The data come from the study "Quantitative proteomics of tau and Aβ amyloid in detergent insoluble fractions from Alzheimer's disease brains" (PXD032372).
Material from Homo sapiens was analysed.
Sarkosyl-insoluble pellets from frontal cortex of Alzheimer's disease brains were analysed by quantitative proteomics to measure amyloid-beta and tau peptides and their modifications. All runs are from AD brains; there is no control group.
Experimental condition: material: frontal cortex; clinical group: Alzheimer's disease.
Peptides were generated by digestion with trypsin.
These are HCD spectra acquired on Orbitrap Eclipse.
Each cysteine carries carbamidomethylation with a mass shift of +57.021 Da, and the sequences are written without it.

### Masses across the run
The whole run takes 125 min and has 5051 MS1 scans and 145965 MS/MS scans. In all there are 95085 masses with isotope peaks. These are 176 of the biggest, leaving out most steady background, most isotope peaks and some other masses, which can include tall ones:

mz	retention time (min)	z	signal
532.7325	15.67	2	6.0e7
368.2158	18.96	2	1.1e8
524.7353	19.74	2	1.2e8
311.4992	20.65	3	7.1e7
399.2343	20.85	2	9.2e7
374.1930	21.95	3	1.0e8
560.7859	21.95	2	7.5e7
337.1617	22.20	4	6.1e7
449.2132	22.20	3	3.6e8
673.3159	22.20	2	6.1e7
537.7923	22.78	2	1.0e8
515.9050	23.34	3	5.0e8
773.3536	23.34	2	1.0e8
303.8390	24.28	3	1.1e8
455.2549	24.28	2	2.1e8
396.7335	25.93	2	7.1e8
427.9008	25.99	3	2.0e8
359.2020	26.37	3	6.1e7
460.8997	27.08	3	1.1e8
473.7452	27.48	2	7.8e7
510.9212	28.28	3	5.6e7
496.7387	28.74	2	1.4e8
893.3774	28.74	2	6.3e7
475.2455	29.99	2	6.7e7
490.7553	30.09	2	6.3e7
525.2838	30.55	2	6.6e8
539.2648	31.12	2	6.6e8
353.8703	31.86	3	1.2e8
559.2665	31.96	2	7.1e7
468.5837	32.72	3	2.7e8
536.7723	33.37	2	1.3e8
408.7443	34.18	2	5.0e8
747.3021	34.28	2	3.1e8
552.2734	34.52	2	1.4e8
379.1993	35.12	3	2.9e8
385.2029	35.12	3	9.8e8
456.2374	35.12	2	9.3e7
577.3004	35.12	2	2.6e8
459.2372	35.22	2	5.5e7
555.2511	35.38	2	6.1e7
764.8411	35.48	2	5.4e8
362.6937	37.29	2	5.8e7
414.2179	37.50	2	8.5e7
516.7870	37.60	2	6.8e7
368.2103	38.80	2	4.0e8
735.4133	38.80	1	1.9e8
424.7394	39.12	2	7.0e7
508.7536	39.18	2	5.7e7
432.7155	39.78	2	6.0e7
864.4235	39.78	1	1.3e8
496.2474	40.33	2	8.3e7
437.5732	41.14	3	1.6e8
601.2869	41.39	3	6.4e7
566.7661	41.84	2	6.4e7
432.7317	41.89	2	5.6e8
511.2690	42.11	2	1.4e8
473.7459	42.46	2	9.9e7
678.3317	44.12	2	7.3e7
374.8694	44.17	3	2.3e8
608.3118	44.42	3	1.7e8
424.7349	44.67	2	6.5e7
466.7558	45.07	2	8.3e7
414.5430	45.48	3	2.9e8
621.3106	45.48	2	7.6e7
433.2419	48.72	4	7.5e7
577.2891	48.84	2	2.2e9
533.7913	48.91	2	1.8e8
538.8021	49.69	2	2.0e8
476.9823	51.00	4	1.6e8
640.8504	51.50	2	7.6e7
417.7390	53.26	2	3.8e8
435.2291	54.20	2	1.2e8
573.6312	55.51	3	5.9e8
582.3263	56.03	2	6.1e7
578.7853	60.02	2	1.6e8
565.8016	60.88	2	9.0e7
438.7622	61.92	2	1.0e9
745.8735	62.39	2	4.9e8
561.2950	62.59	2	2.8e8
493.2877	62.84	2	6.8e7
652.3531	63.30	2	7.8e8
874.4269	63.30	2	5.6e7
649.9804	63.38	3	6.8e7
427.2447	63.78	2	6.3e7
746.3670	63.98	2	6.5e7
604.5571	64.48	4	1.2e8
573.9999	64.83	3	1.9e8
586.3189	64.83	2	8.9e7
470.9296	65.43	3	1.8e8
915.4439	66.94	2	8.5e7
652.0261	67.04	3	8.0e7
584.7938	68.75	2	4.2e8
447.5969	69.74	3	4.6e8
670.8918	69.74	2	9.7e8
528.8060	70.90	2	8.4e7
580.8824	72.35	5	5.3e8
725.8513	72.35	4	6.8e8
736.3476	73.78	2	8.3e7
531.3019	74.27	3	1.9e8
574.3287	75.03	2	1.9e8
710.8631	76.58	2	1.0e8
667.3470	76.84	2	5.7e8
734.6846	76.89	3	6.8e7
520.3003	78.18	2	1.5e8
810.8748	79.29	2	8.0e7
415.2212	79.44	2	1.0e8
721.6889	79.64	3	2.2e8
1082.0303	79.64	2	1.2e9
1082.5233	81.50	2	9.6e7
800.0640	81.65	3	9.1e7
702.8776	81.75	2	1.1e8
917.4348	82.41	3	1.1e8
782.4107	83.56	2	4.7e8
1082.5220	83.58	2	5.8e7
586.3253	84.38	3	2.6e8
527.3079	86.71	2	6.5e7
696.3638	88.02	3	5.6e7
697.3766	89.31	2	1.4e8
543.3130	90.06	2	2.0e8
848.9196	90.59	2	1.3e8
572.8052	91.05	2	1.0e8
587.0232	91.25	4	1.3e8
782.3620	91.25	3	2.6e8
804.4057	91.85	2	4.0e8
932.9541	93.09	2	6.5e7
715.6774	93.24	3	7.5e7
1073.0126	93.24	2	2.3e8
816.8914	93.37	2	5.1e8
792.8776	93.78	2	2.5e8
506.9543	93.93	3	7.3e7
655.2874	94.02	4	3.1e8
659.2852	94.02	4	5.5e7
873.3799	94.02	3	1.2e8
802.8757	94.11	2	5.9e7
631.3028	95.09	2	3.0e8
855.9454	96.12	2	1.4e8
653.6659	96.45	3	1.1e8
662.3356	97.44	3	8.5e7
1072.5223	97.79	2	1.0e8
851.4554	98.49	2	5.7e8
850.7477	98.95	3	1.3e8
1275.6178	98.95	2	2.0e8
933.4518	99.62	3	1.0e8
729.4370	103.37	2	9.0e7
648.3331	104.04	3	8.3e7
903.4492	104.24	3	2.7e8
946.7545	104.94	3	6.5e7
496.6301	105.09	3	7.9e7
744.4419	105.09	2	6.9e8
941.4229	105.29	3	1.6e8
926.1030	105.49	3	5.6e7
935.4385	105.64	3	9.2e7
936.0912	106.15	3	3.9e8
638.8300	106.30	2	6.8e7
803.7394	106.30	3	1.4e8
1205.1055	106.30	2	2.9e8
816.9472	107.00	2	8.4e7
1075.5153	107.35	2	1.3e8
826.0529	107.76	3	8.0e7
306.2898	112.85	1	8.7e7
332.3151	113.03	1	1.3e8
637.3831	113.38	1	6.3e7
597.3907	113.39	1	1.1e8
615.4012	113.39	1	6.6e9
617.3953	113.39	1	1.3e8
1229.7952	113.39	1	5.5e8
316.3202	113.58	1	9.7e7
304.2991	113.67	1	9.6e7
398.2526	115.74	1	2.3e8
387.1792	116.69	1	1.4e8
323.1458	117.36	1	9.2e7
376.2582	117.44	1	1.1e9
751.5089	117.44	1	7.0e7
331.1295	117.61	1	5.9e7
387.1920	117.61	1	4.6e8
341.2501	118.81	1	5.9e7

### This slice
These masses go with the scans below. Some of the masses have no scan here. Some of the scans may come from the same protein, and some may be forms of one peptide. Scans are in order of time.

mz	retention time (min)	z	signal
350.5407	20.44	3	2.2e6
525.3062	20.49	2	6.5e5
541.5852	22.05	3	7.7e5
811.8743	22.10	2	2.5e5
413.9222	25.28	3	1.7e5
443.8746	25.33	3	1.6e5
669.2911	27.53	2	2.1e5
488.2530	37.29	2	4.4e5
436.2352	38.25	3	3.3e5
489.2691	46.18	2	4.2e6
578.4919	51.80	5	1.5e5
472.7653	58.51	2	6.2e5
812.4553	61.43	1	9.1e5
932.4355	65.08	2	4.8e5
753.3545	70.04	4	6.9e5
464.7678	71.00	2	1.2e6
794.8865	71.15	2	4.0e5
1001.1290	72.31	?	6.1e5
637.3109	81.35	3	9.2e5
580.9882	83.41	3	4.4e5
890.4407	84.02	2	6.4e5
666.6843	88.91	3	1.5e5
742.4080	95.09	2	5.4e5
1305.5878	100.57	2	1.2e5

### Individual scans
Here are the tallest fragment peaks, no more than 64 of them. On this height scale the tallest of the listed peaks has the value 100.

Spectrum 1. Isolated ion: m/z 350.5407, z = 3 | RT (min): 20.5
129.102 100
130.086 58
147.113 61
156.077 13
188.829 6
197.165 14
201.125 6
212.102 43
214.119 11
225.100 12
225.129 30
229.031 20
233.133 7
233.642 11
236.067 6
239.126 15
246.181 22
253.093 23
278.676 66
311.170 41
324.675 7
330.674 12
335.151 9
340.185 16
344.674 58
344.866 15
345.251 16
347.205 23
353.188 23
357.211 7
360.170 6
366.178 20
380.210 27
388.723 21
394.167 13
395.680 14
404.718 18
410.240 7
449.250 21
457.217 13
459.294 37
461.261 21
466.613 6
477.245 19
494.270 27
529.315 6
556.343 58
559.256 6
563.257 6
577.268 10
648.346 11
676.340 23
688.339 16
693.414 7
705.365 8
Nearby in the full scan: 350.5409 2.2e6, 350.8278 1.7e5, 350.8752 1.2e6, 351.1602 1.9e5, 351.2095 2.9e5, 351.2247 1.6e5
Marked peaks:
y1 147.113
y2 246.181
y3 345.251
y4 459.294
y5 556.343
y5^2 278.676
y6 693.414
y6^2 347.205
y7^2 404.718
y8^2 461.261
b3 357.211
b4 494.270
b6 705.365
b6^2 353.188
y1-H2O 129.102
y1-NH3 130.086
b3-NH3 340.185
b4-NH3 477.245
b4-NH3^2 239.126
b6-NH3 688.339
b6-NH3^2 344.674
precursor-NH3^3 344.866
PN internal 212.102
NV internal 214.119
DH-CO internal 225.100
DH internal 253.093
PNV internal 311.170
LDH internal 366.178
PNVV internal 410.240
Top hit: KLDHPNVVK
ID confidence: confident
Other possibilities: n/a

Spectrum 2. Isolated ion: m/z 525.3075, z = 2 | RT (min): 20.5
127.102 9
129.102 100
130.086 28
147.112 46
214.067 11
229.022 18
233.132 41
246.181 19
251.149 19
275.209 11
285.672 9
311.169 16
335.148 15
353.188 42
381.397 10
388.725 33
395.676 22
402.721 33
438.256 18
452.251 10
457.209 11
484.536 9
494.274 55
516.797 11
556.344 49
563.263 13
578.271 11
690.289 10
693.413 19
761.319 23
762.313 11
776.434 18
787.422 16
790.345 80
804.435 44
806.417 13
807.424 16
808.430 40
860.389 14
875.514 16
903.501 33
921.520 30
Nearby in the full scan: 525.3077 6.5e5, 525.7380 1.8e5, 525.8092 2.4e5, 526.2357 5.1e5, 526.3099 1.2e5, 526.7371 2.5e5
The same neutral mass as scan 1, in a different charge state and at about the same time. Shared peaks include scan 1's b4, b6^2, y1, y2 and y5.
Marked peaks:
y1 147.112
y2 246.181
y5 556.344
y7 808.430
y8 921.520
b4 494.274
b6^2 353.188
b7 804.435
b7^2 402.721
b8 903.501
b8^2 452.251
y1-H2O 129.102
y1-NH3 130.086
a8 875.514
precursor-NH3^2 516.797
PNV internal 311.169
Top hit: KLDHPNVVK
ID confidence: confident
Other possibilities: n/a

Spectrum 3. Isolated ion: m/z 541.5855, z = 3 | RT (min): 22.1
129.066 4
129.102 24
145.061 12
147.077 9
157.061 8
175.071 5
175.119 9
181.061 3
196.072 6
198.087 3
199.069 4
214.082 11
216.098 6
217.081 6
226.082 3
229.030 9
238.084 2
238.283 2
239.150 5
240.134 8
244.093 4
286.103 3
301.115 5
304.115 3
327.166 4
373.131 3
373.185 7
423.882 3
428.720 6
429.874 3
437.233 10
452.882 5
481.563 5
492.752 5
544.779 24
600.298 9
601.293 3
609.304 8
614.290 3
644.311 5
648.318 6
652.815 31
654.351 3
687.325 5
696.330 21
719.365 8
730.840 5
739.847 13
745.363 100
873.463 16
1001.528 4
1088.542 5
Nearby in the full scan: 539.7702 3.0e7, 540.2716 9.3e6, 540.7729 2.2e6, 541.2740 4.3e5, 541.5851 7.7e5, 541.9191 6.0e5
Marked peaks:
y1 175.119
y5 648.318
y6 745.363
y6^2 373.185
y7 873.463
y7^2 437.233
y8 1001.528
y9 1088.542
y9^2 544.779
y10^2 609.304
y11^2 652.815
y12^2 696.330
y13^2 739.847
b2 145.061
y7-NH3^2 428.720
y8-NH3^2 492.752
y10-H2O^2 600.298
y11-NH3^2 644.311
y12-H2O^2 687.325
y13-H2O^2 730.840
b3-H2O 214.082
b4-H2O 301.115
SS-CO internal 147.077
SS-H2O internal 157.061
SS internal 175.071
SQ-H2O internal 198.087
SE-H2O internal 199.069
SQ internal 216.098
SE internal 217.081
SSE-H2O internal 286.103
SSE internal 304.115
Top hit: GSSSSESQKPCEALR
ID confidence: confident
Other possibilities: n/a

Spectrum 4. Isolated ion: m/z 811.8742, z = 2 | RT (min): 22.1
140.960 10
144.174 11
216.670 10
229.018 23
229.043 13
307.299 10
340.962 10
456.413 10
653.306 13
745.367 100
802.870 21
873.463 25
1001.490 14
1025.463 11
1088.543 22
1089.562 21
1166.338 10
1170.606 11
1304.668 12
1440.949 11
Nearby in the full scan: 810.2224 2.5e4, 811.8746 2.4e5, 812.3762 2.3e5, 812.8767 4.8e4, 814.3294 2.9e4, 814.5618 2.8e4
Same neutral mass as scan 3, in a different charge state and at about the same time. The peaks in common include scan 3's y6, y7 and y9.
Marked peaks:
y6 745.367
y7 873.463
y9 1088.543
precursor-H2O^2 802.870
Top hit: GSSSSESQKPCEALR
ID confidence: possible
Other possibilities: n/a

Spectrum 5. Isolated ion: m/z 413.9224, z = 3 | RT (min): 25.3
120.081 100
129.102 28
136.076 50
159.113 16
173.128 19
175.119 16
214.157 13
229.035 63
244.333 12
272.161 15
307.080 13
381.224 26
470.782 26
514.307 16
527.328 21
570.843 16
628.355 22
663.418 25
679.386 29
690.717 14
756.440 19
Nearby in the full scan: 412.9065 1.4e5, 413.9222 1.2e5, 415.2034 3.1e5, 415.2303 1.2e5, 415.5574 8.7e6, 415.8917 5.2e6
Marked peaks:
y1 175.119
y4 514.307
y5 628.355
y6 756.440
y8^2 470.782
y9^2 527.328
y10^2 570.843
a2 159.113
SLA internal 272.161
Top hit: VSLALKNPNKR
ID confidence: confident
Other possibilities: n/a

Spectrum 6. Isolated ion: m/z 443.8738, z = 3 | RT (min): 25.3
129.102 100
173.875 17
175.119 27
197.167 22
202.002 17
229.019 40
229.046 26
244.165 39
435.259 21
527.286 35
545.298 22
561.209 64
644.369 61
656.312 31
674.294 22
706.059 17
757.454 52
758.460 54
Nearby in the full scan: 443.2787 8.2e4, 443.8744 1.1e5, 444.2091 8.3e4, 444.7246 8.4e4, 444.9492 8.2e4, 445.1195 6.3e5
Marked peaks:
y2 244.165
y5 527.286
y6 656.312
b4 561.209
b5 674.294
y1-H2O 129.102
Top hit: CRDELEGPEPK
ID confidence: probable
Other possibilities: n/a

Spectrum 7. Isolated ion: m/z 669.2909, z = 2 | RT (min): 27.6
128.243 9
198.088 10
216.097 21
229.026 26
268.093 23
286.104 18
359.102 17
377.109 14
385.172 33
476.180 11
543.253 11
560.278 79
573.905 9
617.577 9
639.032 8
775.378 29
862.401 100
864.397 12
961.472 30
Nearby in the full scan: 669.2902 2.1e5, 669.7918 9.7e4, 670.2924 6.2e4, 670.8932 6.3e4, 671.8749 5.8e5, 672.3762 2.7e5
Marked peaks:
y5 560.278
y7 775.378
y8 862.401
y9 961.472
b3 377.109
b4 476.180
y5-NH3 543.253
b3-H2O 359.102
SQ-H2O internal 198.088
SQ internal 216.097
Top hit: (ac)-SSCVSSQPSSNR
ID confidence: probable
Other possibilities: n/a

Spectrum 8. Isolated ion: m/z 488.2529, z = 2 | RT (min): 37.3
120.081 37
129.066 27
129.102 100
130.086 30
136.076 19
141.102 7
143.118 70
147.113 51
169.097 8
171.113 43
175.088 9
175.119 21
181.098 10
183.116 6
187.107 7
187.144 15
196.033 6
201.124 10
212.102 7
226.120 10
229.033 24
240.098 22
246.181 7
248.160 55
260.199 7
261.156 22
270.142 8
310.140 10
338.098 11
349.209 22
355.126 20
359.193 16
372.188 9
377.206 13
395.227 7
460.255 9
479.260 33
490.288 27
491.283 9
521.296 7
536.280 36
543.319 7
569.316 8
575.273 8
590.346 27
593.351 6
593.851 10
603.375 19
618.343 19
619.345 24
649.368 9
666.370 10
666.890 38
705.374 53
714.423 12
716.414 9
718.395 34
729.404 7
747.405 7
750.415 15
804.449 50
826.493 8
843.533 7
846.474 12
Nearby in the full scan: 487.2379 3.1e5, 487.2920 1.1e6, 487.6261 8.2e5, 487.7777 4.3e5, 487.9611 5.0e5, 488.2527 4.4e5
Marked peaks:
y1 147.113
y2 248.160
y3 377.206
y4 490.288
y5 603.375
y6 718.395
y7 846.474
y1-H2O 129.102
y1-NH3 130.086
y3-H2O 359.193
b2-H2O 240.098
b3-H2O 355.126
Top hit: EQDLLETK
ID confidence: confident
Other possibilities: n/a

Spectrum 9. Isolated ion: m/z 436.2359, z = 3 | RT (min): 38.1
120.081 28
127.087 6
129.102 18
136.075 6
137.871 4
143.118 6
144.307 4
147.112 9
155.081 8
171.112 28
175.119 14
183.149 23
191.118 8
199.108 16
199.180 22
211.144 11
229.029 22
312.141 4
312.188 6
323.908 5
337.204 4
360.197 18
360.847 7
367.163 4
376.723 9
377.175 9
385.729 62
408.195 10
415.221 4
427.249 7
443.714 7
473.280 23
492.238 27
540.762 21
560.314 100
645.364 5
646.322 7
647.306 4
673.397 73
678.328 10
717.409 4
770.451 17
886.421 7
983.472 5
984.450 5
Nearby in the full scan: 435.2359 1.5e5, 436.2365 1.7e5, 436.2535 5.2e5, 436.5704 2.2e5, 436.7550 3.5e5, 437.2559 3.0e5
Marked peaks:
y1 175.119
y5 678.328
y6^2 408.195
y7 886.421
y7^2 443.714
y8 983.472
y8^2 492.238
y9^2 540.762
y9^3 360.847
a2 199.180
Top hit: LLPPAHCETLR
ID confidence: confident
Other possibilities: n/a
Probable second peptide in the scan: TPLSLGQR/2 at m/z 436.25, with b2 199.108, y3 360.197, y4 473.280, y5 560.314, y6 673.397, y7 770.451

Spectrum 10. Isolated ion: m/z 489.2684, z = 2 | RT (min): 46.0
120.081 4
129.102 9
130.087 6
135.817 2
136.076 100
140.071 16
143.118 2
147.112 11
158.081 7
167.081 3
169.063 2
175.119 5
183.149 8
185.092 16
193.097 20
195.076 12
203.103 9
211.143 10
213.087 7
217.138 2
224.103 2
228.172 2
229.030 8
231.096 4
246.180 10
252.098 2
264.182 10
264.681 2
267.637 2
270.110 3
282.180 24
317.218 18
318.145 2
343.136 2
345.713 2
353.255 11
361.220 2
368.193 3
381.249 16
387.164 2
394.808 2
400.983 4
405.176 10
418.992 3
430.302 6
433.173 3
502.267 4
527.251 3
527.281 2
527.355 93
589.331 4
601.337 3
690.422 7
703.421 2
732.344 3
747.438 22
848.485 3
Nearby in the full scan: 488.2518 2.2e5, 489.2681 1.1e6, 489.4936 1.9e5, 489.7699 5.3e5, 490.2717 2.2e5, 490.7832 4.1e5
Marked peaks:
y1 147.112
y2 246.180
y3 317.218
y4 430.302
y5 527.355
y5^2 264.182
y6 690.422
y6^2 345.713
y7 747.438
y8 848.485
b2 231.096
y1-H2O 129.102
y1-NH3 130.087
y2-H2O 228.172
b2-H2O 213.087
b3-H2O 270.110
b4-H2O 433.173
a2 203.103
PL-CO internal 183.149
PL internal 211.143
PLA internal 282.180
GYP internal 318.145
PLAV internal 381.249
imm(Y) 136.076
Top hit: ETGYPLAVK
ID confidence: confident
Other possibilities: n/a

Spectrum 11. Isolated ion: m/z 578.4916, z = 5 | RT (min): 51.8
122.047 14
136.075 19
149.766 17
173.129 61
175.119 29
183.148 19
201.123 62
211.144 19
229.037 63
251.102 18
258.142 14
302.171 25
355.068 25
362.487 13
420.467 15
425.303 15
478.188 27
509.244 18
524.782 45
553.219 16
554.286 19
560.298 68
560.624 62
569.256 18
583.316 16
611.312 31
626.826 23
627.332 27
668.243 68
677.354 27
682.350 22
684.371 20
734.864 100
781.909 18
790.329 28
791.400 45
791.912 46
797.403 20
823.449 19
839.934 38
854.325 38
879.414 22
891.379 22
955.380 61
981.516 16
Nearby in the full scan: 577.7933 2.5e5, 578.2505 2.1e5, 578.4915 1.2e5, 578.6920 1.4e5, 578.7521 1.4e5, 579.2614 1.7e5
Marked peaks:
y1 175.119
y11^2 583.316
y12^2 626.826
y13^2 677.354
y14^2 734.864
y15^2 791.400
y16^2 839.934
y16^3 560.298
b5 611.312
b6 682.350
LSG internal 258.142
y12^2+i 627.332
Top hit: DRPLEADGQEVPLDTSGSQARPHLSGR
ID confidence: probable
Other possibilities: n/a

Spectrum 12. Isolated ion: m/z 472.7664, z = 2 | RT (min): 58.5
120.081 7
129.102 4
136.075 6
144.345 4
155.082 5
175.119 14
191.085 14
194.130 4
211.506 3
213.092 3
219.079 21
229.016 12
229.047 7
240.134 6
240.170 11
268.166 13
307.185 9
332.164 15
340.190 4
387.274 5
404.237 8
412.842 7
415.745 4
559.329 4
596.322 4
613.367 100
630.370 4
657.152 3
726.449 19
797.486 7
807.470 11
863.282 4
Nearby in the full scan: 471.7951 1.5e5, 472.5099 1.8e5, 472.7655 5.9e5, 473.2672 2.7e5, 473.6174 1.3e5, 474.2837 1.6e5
Marked peaks:
y1 175.119
y3 387.274
y5 613.367
y5^2 307.185
y6 726.449
y7 797.486
b2 219.079
b3 332.164
b2-CH4SO 155.082
b3-CH4SO 268.166
a2 191.085
Top hit: M(ox)ALPELVR
ID confidence: confident
Other possibilities: n/a

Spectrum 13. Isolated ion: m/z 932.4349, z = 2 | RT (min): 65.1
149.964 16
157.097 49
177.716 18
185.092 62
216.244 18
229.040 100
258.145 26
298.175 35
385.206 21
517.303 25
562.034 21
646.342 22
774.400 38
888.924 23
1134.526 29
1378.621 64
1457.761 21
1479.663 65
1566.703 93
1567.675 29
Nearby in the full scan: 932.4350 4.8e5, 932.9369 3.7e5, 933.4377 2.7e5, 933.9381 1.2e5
Marked peaks:
y4 517.303
y5 646.342
y6 774.400
y9 1134.526
y11 1378.621
y12 1479.663
y13 1566.703
y15^2 888.924
b2 185.092
b3 298.175
b4 385.206
y2-NH3 258.145
a2 157.097
Top hit: SPISTDECSIQELEQK
ID confidence: confident
Other possibilities: n/a

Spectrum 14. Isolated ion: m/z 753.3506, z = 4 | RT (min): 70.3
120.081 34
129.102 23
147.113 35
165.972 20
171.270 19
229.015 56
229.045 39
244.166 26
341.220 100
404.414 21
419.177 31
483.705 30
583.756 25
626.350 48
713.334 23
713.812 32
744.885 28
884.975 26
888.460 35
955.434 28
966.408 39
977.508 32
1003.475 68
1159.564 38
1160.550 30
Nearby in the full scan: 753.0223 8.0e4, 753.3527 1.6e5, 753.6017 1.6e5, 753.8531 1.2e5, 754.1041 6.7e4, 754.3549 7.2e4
Marked peaks:
y1 147.113
y2 244.166
y3 341.220
y6 626.350
y8 888.460
y9 1003.475
y11 1159.564
b4 419.177
b9 966.408
b9^2 483.705
b11^2 583.756
b29^3 955.434
y1-H2O 129.102
imm(F) 120.081
Top hit: GSHHPDYTALSSGDLGGQAGVDFDPSTPPK
ID confidence: probable
Other possibilities: n/a

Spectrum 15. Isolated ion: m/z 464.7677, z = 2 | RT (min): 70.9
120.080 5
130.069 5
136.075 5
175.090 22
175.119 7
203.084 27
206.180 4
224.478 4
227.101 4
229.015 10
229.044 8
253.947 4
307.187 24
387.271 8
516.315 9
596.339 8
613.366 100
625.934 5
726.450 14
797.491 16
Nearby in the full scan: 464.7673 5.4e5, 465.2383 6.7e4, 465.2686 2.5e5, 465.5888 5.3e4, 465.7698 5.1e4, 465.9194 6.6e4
Relative to scan 12, this peptide measures about 16.00 Da lighter. Recurring here: that scan's y1, y3, y5, y5^2, y6 and y7. Moved by the same mass: that scan's b2 to 203.084.
Marked peaks:
y1 175.119
y3 387.271
y4 516.315
y5 613.366
y5^2 307.187
y6 726.450
y7 797.491
b2 203.084
y5-NH3 596.339
a2 175.090
PE internal 227.101
Top hit: MALPELVR
ID confidence: confident
Other possibilities: n/a

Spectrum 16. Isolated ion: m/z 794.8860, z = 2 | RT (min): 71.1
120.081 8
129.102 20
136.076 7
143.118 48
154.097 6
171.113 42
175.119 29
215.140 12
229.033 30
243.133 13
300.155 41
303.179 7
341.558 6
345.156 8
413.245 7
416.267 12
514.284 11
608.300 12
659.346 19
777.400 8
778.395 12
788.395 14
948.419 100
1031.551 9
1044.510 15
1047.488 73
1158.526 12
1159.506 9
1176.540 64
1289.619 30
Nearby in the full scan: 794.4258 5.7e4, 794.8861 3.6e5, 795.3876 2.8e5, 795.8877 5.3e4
Marked peaks:
y1 175.119
y2 303.179
y3 416.267
y5 659.346
y6 788.395
y7 948.419
y8 1047.488
y9 1176.540
y10 1289.619
b2 171.113
b3 300.155
b4 413.245
y9-H2O 1158.526
y9-NH3 1159.506
a2 143.118
LE-CO internal 215.140
LE internal 243.133
Top hit: GLELEVCENELQR
ID confidence: confident
Other possibilities: n/a

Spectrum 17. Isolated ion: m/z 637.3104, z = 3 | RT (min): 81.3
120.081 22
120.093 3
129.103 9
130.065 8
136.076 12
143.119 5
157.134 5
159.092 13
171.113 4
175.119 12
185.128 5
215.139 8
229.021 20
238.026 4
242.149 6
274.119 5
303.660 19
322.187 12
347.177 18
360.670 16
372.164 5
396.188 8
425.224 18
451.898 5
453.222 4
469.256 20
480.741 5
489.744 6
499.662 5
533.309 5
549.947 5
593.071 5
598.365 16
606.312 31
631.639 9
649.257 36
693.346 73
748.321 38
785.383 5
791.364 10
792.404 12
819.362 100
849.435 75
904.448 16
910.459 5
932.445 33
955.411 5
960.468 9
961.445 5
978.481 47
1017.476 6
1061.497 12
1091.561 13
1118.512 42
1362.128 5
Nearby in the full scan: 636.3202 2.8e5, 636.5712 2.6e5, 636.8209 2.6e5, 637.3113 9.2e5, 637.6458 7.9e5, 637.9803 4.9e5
Marked peaks: nothing assigned
Top hit: unassigned

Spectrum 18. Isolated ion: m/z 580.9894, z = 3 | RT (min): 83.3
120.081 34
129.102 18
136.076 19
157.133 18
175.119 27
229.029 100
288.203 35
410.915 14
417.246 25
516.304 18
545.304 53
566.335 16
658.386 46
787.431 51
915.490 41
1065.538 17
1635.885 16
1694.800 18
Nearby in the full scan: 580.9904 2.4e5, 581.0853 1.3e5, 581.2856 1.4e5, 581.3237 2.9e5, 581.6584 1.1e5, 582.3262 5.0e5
Marked peaks:
y1 175.119
y2 288.203
y3 417.246
y4 545.304
y5 658.386
y6 787.431
y7 915.490
b5-H2O 566.335
Top hit: EKVNLLEQELQELR
ID confidence: confident
Other possibilities: n/a

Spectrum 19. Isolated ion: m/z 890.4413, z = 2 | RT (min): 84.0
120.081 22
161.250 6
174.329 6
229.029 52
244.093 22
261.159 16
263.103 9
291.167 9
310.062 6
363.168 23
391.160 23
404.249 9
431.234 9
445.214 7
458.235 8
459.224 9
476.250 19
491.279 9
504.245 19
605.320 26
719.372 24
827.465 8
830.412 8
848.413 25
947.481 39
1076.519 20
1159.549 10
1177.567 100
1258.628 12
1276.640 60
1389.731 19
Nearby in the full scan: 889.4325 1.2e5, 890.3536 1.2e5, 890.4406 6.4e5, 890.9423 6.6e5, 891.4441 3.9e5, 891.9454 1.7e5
Marked peaks:
y3 291.167
y4 404.249
y5 491.279
y7 605.320
y8 719.372
y9 848.413
y10 947.481
y11 1076.519
y12 1177.567
y13 1276.640
y14 1389.731
b3 244.093
b4 391.160
b5 504.245
y9-H2O 830.412
y12-H2O 1159.549
y13-H2O 1258.628
a4 363.168
a5 476.250
FL internal 261.159
DF internal 263.103
imm(F) 120.081
Top hit: GADFLVTEVENGGSLGSK
ID confidence: confident
Other possibilities: n/a

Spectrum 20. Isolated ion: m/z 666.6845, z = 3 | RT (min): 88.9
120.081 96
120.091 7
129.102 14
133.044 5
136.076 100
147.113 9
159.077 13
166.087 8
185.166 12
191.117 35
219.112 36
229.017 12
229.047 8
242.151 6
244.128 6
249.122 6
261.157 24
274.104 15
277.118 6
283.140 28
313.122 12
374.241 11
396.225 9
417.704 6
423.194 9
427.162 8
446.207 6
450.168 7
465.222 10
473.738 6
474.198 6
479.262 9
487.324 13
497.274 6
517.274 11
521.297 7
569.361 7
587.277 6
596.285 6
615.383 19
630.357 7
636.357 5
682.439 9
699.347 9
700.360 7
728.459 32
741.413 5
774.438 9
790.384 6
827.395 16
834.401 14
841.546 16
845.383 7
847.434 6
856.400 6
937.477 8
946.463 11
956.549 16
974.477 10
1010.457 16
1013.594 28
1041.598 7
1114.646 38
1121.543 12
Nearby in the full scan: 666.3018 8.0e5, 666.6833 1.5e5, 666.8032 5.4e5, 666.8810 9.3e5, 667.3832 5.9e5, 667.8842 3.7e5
Marked peaks: nothing assigned
Top hit: no peptide assigned
Some peaks fit a peptide that may have been co-isolated: FATGDIIQIINK/2 at m/z 666.88, with y1 147.113, b2 219.112, y2 261.157, y3 374.241, y4 487.324, y5 615.383, y7 841.546, y9 1013.594, y10 1114.646

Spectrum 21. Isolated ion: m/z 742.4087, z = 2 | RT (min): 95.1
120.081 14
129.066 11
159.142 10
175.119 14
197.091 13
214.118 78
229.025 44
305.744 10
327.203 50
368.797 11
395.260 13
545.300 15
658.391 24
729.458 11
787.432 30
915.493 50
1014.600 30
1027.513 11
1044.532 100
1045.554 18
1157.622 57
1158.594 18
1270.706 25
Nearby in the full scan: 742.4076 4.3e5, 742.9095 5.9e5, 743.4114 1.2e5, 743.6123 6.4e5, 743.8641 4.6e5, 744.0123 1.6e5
Against scan 18, this peptide measures about 257.14 Da lighter. The peaks in common include that scan's y1, y4, y5, y6 and y7.
Marked peaks:
y1 175.119
y4 545.300
y5 658.391
y6 787.432
y7 915.493
y8 1044.532
y9 1157.622
y10 1270.706
b2 214.118
b3 327.203
y8-NH3 1027.513
b2-NH3 197.091
Top hit: VNLLEQELQELR
ID confidence: confident
Other possibilities: n/a

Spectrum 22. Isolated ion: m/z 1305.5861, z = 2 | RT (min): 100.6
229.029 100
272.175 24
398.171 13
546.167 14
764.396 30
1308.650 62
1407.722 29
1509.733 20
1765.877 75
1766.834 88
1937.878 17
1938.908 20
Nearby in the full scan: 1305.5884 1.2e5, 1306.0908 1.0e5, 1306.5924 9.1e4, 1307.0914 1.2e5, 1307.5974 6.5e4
Marked peaks:
y6 764.396
y11 1308.650
y12 1407.722
y15 1765.877
y17 1937.878
a2 272.175
Top hit: WIDEEGDPCTVSSQLELEEAFR
ID confidence: possible
Other possibilities: n/a

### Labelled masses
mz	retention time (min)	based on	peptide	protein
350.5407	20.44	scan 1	KLDHPNVVK	CAMKK2
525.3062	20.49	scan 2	KLDHPNVVK	CAMKK2
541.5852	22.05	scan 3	GSSSSESQKPCEALR	CAMKK2
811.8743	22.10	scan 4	GSSSSESQKPCEALR (uncertain)	CAMKK2, if the peptide is right
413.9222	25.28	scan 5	VSLALKNPNKR	VPS26B
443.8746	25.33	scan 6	CRDELEGPEPK	LZTS1
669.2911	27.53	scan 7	(ac)-SSCVSSQPSSNR	CAMKK2
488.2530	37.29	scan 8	EQDLLETK	LZTS1
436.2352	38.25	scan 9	LLPPAHCETLR	CHN1
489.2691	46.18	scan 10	ETGYPLAVK	USP5
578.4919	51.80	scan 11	DRPLEADGQEVPLDTSGSQARPHLSGR	CAMKK2
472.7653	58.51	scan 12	M(ox)ALPELVR	USP5
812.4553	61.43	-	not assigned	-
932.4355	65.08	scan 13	SPISTDECSIQELEQK	LZTS1
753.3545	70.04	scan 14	GSHHPDYTALSSGDLGGQAGVDFDPSTPPK	LZTS1
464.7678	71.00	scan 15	MALPELVR	USP5
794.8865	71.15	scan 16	GLELEVCENELQR	LZTS1
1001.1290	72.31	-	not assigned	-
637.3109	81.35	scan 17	not assigned	-
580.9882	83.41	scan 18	EKVNLLEQELQELR	LZTS1
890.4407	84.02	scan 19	GADFLVTEVENGGSLGSK	PKM
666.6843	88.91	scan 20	not assigned	-
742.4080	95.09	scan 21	VNLLEQELQELR	LZTS1
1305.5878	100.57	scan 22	WIDEEGDPCTVSSQLELEEAFR (uncertain)	PRKCI, if the peptide is right

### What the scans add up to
- Scans 1, 2, 3, 7 and 11: 4 peptides of Calcium/calmodulin-dependent protein kinase kinase 2 (CAMKK2, Q96RR4). These scans cover residues 2-13, 24-38, 71-97 and 242-250 of its 588 residues. Scan 4 may belong here too.
- Scans 6, 8, 13, 14, 16, 18 and 21: 7 peptides of Leucine zipper putative tumor suppressor 1 (LZTS1, Q9Y250). These scans cover residues 76-105, 254-269, 302-312, 355-362, 444-456 and 466-479 of its 596 residues.
- Scans 10, 12 and 15: 2 peptides of Ubiquitin carboxyl-terminal hydrolase 5 (USP5, P45974). These scans cover residues 239-247 and 517-524 of its 858 residues.